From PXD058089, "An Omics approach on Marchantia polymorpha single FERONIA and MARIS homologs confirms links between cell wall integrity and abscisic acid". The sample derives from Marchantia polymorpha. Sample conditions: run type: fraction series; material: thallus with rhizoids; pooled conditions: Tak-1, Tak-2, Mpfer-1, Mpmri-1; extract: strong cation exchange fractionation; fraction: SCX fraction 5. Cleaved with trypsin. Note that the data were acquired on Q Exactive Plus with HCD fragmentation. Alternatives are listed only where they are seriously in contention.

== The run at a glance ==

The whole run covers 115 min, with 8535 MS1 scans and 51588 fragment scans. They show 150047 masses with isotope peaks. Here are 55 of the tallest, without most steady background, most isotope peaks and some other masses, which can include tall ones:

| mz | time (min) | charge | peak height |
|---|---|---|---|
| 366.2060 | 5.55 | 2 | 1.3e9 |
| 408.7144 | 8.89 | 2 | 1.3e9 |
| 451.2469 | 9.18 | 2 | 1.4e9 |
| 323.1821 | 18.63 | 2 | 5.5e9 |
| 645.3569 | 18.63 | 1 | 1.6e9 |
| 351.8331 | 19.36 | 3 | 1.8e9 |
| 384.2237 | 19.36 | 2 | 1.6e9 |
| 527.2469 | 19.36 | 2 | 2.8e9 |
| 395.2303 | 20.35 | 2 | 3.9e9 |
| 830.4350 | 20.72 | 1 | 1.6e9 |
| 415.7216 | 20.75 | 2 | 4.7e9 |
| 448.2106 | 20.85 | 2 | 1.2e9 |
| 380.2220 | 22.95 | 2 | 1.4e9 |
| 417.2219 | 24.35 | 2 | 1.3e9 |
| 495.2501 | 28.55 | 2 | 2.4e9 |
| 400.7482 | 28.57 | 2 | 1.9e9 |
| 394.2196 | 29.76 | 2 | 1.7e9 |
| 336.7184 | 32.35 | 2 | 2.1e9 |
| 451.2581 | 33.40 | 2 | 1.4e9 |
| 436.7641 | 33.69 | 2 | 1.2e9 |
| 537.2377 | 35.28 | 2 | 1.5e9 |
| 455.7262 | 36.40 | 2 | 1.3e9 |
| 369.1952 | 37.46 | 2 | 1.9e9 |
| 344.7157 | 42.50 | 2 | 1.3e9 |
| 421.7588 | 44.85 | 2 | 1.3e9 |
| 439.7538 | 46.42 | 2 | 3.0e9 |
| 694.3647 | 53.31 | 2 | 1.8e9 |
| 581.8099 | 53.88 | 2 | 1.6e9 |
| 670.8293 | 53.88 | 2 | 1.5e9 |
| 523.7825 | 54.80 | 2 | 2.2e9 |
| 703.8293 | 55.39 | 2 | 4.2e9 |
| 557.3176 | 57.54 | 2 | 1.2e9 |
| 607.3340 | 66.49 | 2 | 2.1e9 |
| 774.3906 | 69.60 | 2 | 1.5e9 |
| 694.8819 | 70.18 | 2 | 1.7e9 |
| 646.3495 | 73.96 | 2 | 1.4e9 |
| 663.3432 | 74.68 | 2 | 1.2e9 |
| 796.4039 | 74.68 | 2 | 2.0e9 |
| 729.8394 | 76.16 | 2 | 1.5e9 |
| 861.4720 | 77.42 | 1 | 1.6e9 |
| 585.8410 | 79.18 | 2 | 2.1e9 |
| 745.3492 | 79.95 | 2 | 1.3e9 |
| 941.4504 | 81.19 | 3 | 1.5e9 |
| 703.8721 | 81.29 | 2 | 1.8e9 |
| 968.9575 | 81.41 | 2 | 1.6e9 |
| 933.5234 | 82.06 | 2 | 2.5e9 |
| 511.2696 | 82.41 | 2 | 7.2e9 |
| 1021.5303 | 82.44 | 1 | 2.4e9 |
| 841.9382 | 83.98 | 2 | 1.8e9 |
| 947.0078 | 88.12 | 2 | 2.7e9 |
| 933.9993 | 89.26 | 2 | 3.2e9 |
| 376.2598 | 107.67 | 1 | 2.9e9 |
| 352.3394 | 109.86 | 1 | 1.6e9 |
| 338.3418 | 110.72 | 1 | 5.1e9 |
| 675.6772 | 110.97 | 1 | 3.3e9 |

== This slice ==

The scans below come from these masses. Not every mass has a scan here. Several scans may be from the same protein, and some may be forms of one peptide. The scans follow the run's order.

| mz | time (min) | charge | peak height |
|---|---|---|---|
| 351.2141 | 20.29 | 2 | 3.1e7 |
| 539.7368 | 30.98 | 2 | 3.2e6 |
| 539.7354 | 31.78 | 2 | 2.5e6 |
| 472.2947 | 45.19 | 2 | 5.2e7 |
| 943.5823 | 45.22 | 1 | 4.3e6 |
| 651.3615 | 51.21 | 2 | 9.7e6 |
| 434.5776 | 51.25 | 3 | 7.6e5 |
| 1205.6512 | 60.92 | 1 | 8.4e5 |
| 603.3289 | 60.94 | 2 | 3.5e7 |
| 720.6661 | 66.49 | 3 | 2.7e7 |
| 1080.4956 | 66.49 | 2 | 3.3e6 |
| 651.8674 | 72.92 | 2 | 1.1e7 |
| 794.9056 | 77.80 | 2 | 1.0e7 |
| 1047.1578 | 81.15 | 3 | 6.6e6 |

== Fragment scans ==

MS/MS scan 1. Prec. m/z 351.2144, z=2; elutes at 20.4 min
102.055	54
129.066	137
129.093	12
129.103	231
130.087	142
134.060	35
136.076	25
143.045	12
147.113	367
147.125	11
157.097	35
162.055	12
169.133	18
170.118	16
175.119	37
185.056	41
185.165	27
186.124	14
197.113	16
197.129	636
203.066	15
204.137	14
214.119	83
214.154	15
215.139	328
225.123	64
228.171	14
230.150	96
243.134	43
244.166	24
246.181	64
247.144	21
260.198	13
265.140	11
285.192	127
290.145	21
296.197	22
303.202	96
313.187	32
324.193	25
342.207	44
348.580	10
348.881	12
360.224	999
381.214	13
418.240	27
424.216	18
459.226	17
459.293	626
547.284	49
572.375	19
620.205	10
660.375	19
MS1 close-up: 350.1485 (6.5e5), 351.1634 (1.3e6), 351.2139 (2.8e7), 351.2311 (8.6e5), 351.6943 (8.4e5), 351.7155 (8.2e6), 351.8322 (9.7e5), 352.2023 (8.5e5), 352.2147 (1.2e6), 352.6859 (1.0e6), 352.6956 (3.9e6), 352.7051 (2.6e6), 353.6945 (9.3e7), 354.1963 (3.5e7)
Match: EIVGGVK, near certain
From: Uncharacterized protein (AXG93_3017s1400, A0A176WH10)
Ions assigned: 102.055 is a1, 129.103 is y1-H2O, 130.087 is y1-NH3, 147.113 is y1, 157.097 is int(VG), 214.119 is int(VGG), 215.139 is a2, 225.123 is b2-H2O, 228.171 is y2-H2O, 230.150 is y5++, 243.134 is b2, 246.181 is y2, 285.192 is y3-H2O, 303.202 is y3, 313.187 is int(VGGV), 324.193 is b3-H2O, 360.224 is y4, 381.214 is b4-H2O, 459.293 is y5, 572.375 is y6

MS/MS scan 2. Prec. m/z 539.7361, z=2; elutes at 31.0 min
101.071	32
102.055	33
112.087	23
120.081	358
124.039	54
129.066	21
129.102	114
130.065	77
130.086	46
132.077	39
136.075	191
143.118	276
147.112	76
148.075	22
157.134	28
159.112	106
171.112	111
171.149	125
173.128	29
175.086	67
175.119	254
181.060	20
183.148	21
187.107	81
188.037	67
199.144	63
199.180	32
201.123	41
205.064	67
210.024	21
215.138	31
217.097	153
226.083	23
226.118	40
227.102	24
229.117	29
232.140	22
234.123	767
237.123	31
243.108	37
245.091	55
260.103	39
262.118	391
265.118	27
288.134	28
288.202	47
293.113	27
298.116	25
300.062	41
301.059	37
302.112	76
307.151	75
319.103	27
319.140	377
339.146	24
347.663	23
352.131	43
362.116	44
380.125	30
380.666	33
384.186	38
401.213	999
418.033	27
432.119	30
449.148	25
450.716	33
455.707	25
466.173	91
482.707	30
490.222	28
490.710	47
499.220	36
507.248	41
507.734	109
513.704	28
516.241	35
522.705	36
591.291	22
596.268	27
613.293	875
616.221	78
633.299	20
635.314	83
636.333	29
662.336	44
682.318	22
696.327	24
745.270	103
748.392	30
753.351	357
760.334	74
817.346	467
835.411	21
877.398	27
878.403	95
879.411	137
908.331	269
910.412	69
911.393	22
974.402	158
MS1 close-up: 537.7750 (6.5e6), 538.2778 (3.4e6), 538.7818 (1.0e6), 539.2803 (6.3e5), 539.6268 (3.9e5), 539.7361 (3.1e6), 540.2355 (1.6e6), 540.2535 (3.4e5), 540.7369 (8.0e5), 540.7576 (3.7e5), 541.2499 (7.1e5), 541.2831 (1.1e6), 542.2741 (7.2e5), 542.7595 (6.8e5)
Match: NFGM[Oxidation]PDPER, near certain
From: Xylulose kinase (AXG93_3545s1070, A0A176VX18)
Ions assigned: 102.055 is Imm-E, 112.087 is Imm-R-NH3, 120.081 is Imm-F, 175.119 is y1, 205.064 is int(GM[Oxidation]), 227.102 is int(PE), 234.123 is a2, 245.091 is b2-NH3, 262.118 is b2, 302.112 is b3-NH3, 307.151 is y5++, 319.140 is b3, 352.131 is int(FGM[Oxidation]), 380.666 is y6++, 384.186 is y3-NH3, 401.213 is y3, 449.148 is b4-NH3, 450.716 is y8-CH4SO++, 466.173 is b4, 482.707 is y8++, 499.220 is y4-NH3, 507.734 is parent-CH4SO++, 516.241 is y4, 596.268 is y5-NH3, 613.293 is y5, 696.327 is y6-CH4SO, 753.351 is y7-CH4SO, 760.334 is y6, 817.346 is y7

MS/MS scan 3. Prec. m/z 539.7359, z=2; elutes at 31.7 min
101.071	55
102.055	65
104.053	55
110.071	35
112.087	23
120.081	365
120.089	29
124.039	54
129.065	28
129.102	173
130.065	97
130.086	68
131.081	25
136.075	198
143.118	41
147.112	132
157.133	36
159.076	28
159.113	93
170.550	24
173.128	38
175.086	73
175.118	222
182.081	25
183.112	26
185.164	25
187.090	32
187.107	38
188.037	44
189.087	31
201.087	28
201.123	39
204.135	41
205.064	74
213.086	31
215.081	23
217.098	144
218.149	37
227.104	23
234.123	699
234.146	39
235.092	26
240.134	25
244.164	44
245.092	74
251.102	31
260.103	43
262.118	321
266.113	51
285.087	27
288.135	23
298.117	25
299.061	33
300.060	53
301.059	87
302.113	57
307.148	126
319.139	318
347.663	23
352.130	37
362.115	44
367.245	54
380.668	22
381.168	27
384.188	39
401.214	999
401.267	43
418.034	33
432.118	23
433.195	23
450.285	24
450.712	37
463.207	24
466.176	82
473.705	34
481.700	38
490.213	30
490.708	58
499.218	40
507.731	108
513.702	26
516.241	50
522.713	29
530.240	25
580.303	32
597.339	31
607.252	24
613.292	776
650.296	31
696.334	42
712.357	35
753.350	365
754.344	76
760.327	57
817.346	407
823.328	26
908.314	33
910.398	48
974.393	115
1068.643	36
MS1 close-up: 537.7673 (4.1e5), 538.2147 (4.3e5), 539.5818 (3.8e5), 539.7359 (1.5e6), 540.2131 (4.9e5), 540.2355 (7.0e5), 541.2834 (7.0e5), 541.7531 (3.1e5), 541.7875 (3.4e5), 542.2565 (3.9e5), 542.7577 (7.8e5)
The same precursor as scan 2. The peaks in common include scan 2's y1, y3, y4, y5, y5++, y6, y6++ and y7.
Match: NFGM[Oxidation]PDPER, near certain
From: Xylulose kinase (AXG93_3545s1070, A0A176VX18)
Ions assigned: 102.055 is Imm-E, 104.053 is Imm-M, 112.087 is Imm-R-NH3, 120.081 is Imm-F, 175.118 is y1, 205.064 is int(GM[Oxidation]), 213.086 is int(PD), 227.104 is int(PE), 234.123 is a2, 245.092 is b2-NH3, 262.118 is b2, 302.113 is b3-NH3, 307.148 is y5++, 319.139 is b3, 352.130 is int(FGM[Oxidation]), 380.668 is y6++, 384.188 is y3-NH3, 401.214 is y3, 466.176 is b4, 473.705 is y8-H2O++, 499.218 is y4-NH3, 507.731 is parent-CH4SO++, 516.241 is y4, 613.292 is y5, 696.334 is y6-CH4SO, 753.350 is y7-CH4SO, 760.327 is y6, 817.346 is y7

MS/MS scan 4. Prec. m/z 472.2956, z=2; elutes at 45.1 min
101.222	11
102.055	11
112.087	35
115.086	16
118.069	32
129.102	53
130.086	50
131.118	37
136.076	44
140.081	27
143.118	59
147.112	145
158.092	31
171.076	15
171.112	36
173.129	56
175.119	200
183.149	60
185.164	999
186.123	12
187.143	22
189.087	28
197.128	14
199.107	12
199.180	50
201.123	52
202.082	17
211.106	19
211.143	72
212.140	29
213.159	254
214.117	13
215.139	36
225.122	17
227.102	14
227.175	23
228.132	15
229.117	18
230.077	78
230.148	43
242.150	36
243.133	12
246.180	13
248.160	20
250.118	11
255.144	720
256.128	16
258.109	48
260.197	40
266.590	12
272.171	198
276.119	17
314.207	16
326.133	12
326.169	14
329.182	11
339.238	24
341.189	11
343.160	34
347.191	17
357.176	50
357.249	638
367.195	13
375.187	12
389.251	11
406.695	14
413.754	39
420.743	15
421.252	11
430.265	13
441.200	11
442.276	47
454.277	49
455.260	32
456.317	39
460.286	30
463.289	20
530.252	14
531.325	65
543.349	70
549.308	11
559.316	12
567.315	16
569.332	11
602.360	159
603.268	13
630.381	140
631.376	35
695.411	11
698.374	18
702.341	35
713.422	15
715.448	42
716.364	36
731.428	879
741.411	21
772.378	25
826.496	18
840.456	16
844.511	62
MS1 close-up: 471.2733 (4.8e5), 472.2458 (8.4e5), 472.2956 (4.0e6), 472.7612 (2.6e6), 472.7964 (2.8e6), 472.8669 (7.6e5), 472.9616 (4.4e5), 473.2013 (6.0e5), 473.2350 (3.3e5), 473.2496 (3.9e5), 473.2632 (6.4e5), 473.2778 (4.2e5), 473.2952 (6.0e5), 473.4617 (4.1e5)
Match: VITSSVPIK, near certain
From: Uncharacterized protein (AXG93_3017s1400, A0A176WH10)
Ions assigned: 129.102 is y1-H2O, 130.086 is y1-NH3, 147.112 is y1, 171.076 is int(TS-H2O), 183.149 is int(PI-CO), 185.164 is a2, 187.143 is int(IT-CO), 189.087 is int(TS), 197.128 is int(VP), 211.143 is int(PI), 213.159 is b2, 215.139 is int(IT), 258.109 is int(TSS-H2O), 260.197 is y2, 276.119 is int(TSS), 314.207 is b3, 339.238 is y3-H2O, 357.249 is y3, 375.187 is int(TSSV), 413.754 is y8-H2O++, 456.317 is y4, 463.289 is parent-H2O++, 543.349 is y5, 569.332 is b6-H2O, 630.381 is y6, 713.422 is y7-H2O, 731.428 is y7, 826.496 is y8-H2O, 844.511 is y8
Looks chimeric with: NDIAAAITR, 2+, precursor 472.76. Ions: 175.119 is y1, 230.077 is b2, 343.160 is b3, 389.251 is y3, 460.286 is y4, 531.325 is y5, 602.360 is y6, 715.448 is y7

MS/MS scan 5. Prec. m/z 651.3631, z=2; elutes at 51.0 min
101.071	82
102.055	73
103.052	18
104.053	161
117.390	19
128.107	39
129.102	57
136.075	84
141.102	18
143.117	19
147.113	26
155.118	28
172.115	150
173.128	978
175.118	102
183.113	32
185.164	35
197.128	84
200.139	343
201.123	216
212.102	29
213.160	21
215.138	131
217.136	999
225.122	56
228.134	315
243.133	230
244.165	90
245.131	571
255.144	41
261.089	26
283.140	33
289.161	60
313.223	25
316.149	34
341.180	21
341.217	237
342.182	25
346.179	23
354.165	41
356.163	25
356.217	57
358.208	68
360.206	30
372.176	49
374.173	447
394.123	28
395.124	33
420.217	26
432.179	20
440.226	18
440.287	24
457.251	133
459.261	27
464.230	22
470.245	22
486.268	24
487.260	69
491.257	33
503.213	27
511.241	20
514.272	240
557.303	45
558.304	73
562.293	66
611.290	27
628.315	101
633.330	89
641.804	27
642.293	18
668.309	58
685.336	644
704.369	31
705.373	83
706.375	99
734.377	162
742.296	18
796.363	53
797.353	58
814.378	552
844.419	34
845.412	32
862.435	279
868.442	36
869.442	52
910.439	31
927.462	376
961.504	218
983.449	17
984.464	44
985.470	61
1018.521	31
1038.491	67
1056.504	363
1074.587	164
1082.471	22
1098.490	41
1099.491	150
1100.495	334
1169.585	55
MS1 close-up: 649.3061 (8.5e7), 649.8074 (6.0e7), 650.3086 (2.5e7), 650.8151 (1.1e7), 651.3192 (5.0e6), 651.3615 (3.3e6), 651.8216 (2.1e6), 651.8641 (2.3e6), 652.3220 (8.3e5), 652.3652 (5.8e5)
Match: NILVQTAAASGTR, near certain
From: Uncharacterized protein (AXG93_3017s1400, A0A176WH10)
Ions assigned: 101.071 is Imm-Q, 175.118 is y1, 200.139 is a2, 228.134 is b2, 313.223 is a3, 341.217 is b3, 420.217 is y4, 440.287 is b4, 491.257 is y5, 562.293 is y6, 633.330 is y7, 734.377 is y8, 844.419 is y9-H2O, 845.412 is y9-NH3, 862.435 is y9, 961.504 is y10, 1074.587 is y11

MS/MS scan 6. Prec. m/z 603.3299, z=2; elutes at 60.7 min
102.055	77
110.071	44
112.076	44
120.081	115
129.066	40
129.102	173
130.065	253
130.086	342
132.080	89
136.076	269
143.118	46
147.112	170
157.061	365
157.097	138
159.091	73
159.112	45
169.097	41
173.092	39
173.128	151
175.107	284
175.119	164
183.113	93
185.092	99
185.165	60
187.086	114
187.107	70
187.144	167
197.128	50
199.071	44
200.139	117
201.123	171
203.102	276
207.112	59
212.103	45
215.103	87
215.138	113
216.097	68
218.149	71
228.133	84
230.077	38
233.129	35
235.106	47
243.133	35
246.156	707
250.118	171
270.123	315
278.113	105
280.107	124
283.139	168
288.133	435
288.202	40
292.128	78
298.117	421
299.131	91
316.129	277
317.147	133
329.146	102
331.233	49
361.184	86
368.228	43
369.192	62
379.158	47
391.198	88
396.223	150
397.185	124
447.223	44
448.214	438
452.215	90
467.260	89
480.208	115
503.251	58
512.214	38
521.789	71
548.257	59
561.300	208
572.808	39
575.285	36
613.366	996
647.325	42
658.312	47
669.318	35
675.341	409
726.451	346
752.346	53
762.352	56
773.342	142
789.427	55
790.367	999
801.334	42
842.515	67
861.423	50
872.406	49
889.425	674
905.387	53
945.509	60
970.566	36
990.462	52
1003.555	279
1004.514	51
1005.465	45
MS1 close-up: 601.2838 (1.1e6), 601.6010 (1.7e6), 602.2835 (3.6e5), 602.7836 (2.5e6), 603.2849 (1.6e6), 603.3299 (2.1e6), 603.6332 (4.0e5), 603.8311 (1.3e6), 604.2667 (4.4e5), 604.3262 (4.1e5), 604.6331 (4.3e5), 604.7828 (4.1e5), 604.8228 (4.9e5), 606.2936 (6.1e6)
Match: TTNYLPNALAK, near certain
From: Uncharacterized protein (AXG93_3017s1400, A0A176WH10)
Ions assigned: 129.102 is y1-H2O, 130.086 is y1-NH3, 136.076 is Imm-Y, 147.112 is y1, 175.107 is a2, 185.092 is b2-H2O, 200.139 is y2-H2O, 201.123 is y2-NH3, 203.102 is b2, 218.149 is y2, 283.139 is int(PNA), 299.131 is b3-H2O, 317.147 is b3, 331.233 is y3, 379.158 is int(TNY), 391.198 is int(NYL), 396.223 is int(LPNA), 452.215 is a4, 467.260 is int(PNALA), 480.208 is b4, 575.285 is b5-H2O, 613.366 is y6, 726.451 is y7, 1003.555 is y9

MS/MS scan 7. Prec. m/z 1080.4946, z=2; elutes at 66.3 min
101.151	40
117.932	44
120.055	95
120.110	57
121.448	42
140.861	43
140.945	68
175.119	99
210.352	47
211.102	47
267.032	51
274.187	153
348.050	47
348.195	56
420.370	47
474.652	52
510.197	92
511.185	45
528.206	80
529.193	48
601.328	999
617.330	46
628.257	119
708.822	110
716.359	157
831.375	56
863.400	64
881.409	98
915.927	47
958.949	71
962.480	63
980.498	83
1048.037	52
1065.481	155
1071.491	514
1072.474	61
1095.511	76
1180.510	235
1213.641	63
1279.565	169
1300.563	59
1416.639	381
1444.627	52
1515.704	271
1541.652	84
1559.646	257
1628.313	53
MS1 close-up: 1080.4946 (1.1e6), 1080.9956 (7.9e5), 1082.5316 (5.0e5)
Match: ENSGSAVVHVDSFDDPTEVR, near certain
From: Xylulose kinase (AXG93_3545s1070, A0A176VX18)
Ions assigned: 175.119 is y1, 274.187 is y2, 528.206 is b6-H2O, 529.193 is b6-NH3, 601.328 is y5, 628.257 is b7-NH3, 708.822 is y12++, 716.359 is y6, 831.375 is y7, 863.400 is b9-H2O, 881.409 is b9, 958.949 is y18++, 962.480 is b10-H2O, 1065.481 is y9, 1071.491 is parent-H2O++, 1095.511 is b11, 1180.510 is y10, 1279.565 is y11, 1416.639 is y12, 1444.627 is b14, 1515.704 is y13, 1541.652 is b15-H2O, 1559.646 is b15

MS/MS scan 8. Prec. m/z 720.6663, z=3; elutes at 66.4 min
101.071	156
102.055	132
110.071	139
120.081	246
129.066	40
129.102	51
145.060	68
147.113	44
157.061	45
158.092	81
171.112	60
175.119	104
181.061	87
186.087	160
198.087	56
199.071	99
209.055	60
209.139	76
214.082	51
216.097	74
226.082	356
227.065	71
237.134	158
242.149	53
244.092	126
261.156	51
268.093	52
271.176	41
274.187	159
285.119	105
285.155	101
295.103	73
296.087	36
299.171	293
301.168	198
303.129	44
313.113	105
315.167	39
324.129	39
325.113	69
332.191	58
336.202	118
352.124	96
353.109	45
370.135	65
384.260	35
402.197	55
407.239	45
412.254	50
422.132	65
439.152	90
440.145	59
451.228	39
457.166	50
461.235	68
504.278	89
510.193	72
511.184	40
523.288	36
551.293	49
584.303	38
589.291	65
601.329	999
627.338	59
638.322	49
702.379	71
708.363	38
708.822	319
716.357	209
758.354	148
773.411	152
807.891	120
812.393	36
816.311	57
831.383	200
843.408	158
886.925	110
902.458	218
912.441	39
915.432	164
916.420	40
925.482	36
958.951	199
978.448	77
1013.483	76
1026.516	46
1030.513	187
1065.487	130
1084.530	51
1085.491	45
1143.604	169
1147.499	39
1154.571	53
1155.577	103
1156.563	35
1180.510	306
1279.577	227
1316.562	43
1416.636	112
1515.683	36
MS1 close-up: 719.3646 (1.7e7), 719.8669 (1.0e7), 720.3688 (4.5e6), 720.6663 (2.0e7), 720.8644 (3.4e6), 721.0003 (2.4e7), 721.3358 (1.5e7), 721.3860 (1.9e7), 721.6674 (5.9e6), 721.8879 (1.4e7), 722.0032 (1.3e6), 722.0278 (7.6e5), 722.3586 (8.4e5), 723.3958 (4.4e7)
The same neutral mass as scan 7, in a different charge state and at about the same time. Recurring here: scan 7's y6, y7, y9, y10, y11, y12, y12++ and y18++.
Match: ENSGSAVVHVDSFDDPTEVR, near certain
From: Xylulose kinase (AXG93_3545s1070, A0A176VX18)
Ions assigned: 102.055 is a1, 110.071 is Imm-H, 120.081 is Imm-F, 145.060 is int(SG), 158.092 is y1-NH3, 171.112 is int(AV), 175.119 is y1, 209.139 is int(VH-CO), 216.097 is a2, 226.082 is b2-H2O, 227.065 is b2-NH3, 237.134 is int(VH), 244.092 is b2, 274.187 is y2, 301.168 is y5++, 303.129 is a3, 313.113 is b3-H2O, 315.167 is int(GSAV), 336.202 is int(VVH), 370.135 is b4-H2O, 407.239 is int(AVVH), 451.228 is int(VHVD), 457.166 is b5-H2O, 504.278 is y4, 584.303 is y5-NH3, 601.329 is y5, 708.822 is y12++, 716.357 is y6, 758.354 is y13++, 807.891 is y14++, 831.383 is y7, 843.408 is y15++, 886.925 is y16++, 915.432 is y17++, 958.951 is y18++, 978.448 is y8, 1065.487 is y9, 1180.510 is y10, 1279.577 is y11, 1416.636 is y12

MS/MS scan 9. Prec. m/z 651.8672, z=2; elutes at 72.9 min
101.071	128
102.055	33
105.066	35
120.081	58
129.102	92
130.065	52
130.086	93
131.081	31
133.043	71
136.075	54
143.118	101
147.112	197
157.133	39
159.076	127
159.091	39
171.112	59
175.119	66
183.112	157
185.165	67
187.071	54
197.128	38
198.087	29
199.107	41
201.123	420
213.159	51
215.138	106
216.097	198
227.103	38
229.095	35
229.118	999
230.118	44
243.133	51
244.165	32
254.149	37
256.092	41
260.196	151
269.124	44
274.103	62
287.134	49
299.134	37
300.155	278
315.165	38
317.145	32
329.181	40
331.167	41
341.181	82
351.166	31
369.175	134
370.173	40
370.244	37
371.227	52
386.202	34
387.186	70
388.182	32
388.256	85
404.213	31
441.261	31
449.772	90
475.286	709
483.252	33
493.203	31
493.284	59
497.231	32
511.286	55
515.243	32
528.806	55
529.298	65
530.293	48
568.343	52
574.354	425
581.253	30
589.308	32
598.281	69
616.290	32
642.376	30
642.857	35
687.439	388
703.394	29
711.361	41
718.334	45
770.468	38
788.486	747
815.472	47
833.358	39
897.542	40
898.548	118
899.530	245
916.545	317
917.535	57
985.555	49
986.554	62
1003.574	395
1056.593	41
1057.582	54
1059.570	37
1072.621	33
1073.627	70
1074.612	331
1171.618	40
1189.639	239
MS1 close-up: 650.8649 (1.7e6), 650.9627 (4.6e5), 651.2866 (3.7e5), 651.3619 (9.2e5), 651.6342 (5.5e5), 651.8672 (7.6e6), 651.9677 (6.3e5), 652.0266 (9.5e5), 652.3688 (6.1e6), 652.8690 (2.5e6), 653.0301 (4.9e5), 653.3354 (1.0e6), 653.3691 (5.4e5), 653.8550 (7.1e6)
Match: LDASQTLVSQLK, near certain
From: Xylulose kinase (AXG93_3545s1070, A0A176VX18)
Ions assigned: 101.071 is Imm-Q, 129.102 is y1-H2O, 130.086 is y1-NH3, 131.081 is int(AS-CO), 147.112 is y1, 159.076 is int(AS), 185.165 is int(LV-CO), 187.071 is int(DA), 197.128 is int(TL-H2O), 198.087 is int(SQ-H2O), 201.123 is a2, 213.159 is int(LV), 215.138 is int(TL), 216.097 is int(SQ), 229.118 is b2, 256.092 is int(DAS-H2O), 260.196 is y2, 269.124 is int(ASQ-H2O), 274.103 is int(DAS), 287.134 is int(ASQ), 299.134 is int(SQT-H2O), 300.155 is b3, 315.165 is int(VSQ), 317.145 is int(SQT), 329.181 is int(SQL), 369.175 is b4-H2O, 370.244 is y3-H2O, 371.227 is y3-NH3, 387.186 is b4, 388.182 is int(ASQT), 388.256 is y3, 449.772 is y8-H2O++, 475.286 is y4, 493.284 is y9-H2O++, 497.231 is b5-H2O, 515.243 is b5, 528.806 is y10-H2O++, 529.298 is y10-NH3++, 574.354 is y5, 598.281 is b6-H2O, 616.290 is b6, 642.857 is parent-H2O++, 687.439 is y6, 711.361 is b7-H2O, 770.468 is y7-H2O, 788.486 is y7, 916.545 is y8, 986.554 is y9-NH3, 1003.574 is y9, 1056.593 is y10-H2O, 1057.582 is y10-NH3, 1074.612 is y10, 1171.618 is y11-H2O, 1189.639 is y11

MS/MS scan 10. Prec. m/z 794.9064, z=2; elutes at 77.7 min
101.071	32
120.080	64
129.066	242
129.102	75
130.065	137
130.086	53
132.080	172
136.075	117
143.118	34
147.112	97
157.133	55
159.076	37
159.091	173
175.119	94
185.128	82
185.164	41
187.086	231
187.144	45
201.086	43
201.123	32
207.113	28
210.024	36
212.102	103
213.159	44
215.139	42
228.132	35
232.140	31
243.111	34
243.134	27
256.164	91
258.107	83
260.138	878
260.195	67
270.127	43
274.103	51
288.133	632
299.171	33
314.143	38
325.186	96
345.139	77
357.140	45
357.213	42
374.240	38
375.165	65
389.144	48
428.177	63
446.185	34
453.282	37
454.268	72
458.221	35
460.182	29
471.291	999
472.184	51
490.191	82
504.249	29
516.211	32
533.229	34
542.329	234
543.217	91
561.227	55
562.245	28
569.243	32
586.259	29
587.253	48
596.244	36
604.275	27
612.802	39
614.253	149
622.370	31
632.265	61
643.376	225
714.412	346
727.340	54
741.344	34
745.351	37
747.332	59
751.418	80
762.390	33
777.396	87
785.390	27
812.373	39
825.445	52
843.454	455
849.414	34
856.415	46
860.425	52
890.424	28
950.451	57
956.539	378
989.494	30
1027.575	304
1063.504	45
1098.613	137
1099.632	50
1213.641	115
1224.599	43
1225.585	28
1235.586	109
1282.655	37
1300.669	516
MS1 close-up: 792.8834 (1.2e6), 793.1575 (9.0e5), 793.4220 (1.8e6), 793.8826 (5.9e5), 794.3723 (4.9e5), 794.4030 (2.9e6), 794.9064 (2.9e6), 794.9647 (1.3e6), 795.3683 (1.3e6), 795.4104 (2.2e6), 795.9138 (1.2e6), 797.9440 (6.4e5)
Match: TWSDAALEATAPNLK selected as M+1, near certain
From: Xylulose kinase (AXG93_3545s1070, A0A176VX18)
Ions assigned: 129.102 is y1-H2O, 130.086 is y1-NH3, 147.112 is y1, 157.133 is int(AL-CO), 159.091 is Imm-W, 185.128 is int(AL), 201.086 is int(EA), 212.102 is int(PN), 215.139 is int(LE-CO), 228.132 is int(NL), 243.134 is int(LE), 256.164 is int(AAL), 258.107 is int(DAA), 260.138 is a2, 260.195 is y2, 274.103 is int(SDA), 288.133 is b2, 325.186 is int(PNL), 345.139 is int(SDAA), 357.213 is y3-NH3, 374.240 is y3, 375.165 is b3, 389.144 is int(WSD), 453.282 is y4-H2O, 454.268 is y4-NH3, 460.182 is int(WSDA), 471.291 is y4, 472.184 is b4-H2O, 490.191 is b4, 542.329 is y5, 543.217 is b5-H2O, 561.227 is b5, 604.275 is a6, 614.253 is b6-H2O, 632.265 is b6, 643.376 is y6, 714.412 is y7, 727.340 is b7-H2O, 745.351 is b7, 785.390 is parent-H2O++, 825.445 is y8-H2O, 843.454 is y8, 956.539 is y9, 1027.575 is y10, 1098.613 is y11, 1213.641 is y12, 1282.655 is y13-H2O, 1300.669 is y13

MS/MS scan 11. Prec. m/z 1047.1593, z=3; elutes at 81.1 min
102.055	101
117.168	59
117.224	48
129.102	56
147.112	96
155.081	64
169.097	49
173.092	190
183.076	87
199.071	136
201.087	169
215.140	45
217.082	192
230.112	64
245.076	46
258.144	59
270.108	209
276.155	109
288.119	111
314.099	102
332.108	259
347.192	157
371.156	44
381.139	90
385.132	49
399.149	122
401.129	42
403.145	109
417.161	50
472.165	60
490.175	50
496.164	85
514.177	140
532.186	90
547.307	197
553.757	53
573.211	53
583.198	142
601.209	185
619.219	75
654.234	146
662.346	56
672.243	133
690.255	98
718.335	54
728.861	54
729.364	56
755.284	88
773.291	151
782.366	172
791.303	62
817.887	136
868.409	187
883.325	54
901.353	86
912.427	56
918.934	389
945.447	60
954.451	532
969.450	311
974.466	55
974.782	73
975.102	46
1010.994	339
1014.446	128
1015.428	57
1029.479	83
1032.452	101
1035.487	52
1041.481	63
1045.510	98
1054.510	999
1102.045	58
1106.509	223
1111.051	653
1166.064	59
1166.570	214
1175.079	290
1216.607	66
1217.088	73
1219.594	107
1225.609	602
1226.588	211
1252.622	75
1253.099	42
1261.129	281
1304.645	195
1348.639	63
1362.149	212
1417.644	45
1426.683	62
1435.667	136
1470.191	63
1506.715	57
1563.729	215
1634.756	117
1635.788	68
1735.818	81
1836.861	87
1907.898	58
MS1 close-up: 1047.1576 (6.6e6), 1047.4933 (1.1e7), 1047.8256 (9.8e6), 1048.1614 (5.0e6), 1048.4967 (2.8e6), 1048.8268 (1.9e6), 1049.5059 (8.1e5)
Match: EASEDSATQLSLATTAGASELHGSYDSLAEK, near certain
From: Xylulose kinase (AXG93_3545s1070, A0A176VX18)
Ions assigned: 102.055 is a1, 129.102 is y1-H2O, 147.112 is y1, 173.092 is a2, 183.076 is b2-H2O, 199.071 is int(SE-H2O), 201.087 is b2, 217.082 is int(SE), 230.112 is int(TQ), 245.076 is int(ED), 258.144 is y2-H2O, 270.108 is b3-H2O, 276.155 is y2, 288.119 is b3, 314.099 is int(SED-H2O), 332.108 is int(SED), 347.192 is y3, 399.149 is b4-H2O, 403.145 is int(ASED), 417.161 is b4, 514.177 is b5-H2O, 532.186 is b5, 547.307 is y5, 553.757 is y10++, 601.209 is b6-H2O, 619.219 is b6, 672.243 is b7-H2O, 690.255 is b7, 718.335 is y13++, 773.291 is b8-H2O, 782.366 is y15++, 791.303 is b8, 817.887 is y16++, 868.409 is y17++, 901.353 is b9-H2O, 912.427 is y8, 918.934 is y18++, 945.447 is y19-H2O++, 954.451 is y19++, 969.450 is y9, 1010.994 is y20++, 1014.446 is b10-H2O, 1015.428 is b10-NH3, 1032.452 is b10, 1041.481 is parent-NH3+++, 1045.510 is y21-H2O++, 1054.510 is y21++, 1102.045 is y22-H2O++, 1106.509 is y10, 1111.051 is y22++, 1166.064 is y23-H2O++, 1166.570 is y23-NH3++, 1175.079 is y23++, 1216.607 is y24-H2O++, 1217.088 is y24-NH3++, 1219.594 is y11, 1225.609 is y24++, 1261.129 is y25++, 1304.645 is y26++, 1348.639 is y12, 1362.149 is y27++, 1417.644 is y13-H2O, 1426.683 is y28++, 1435.667 is y13, 1470.191 is y29++, 1506.715 is y14, 1563.729 is y15, 1634.756 is y16, 1735.818 is y17, 1836.861 is y18, 1907.898 is y19

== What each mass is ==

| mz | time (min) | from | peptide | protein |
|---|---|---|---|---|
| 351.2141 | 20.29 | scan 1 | EIVGGVK | Uncharacterized protein (A0A176WH10) |
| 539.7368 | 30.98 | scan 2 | NFGM[Oxidation]PDPER | Xylulose kinase (A0A176VX18) |
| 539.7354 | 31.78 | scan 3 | NFGM[Oxidation]PDPER | Xylulose kinase (A0A176VX18) |
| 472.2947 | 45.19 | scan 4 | VITSSVPIK | Uncharacterized protein (A0A176WH10) |
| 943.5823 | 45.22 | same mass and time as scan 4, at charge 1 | VITSSVPIK | Uncharacterized protein (A0A176WH10) |
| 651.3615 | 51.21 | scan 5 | NILVQTAAASGTR | Uncharacterized protein (A0A176WH10) |
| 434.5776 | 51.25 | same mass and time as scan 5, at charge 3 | NILVQTAAASGTR | Uncharacterized protein (A0A176WH10) |
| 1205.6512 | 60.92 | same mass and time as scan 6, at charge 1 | TTNYLPNALAK | Uncharacterized protein (A0A176WH10) |
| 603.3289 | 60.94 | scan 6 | TTNYLPNALAK | Uncharacterized protein (A0A176WH10) |
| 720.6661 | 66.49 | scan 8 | ENSGSAVVHVDSFDDPTEVR | Xylulose kinase (A0A176VX18) |
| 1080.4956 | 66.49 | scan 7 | ENSGSAVVHVDSFDDPTEVR | Xylulose kinase (A0A176VX18) |
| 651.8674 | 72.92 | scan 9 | LDASQTLVSQLK | Xylulose kinase (A0A176VX18) |
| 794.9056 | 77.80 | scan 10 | TWSDAALEATAPNLK selected as M+1 | Xylulose kinase (A0A176VX18) |
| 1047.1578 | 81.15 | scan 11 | EASEDSATQLSLATTAGASELHGSYDSLAEK | Xylulose kinase (A0A176VX18) |

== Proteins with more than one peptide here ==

- Scans 1, 4, 5 and 6: 4 peptides of Uncharacterized protein (AXG93_3017s1400, A0A176WH10). These scans cover residues 197-209, 248-263 and 272-282 of its 427 residues.
- Scans 2, 3, 7, 8, 9, 10 and 11: 5 peptides of Xylulose kinase (AXG93_3545s1070, A0A176VX18). These scans cover residues 115-126, 228-242, 398-417, 433-441 and 503-533 of its 553 residues.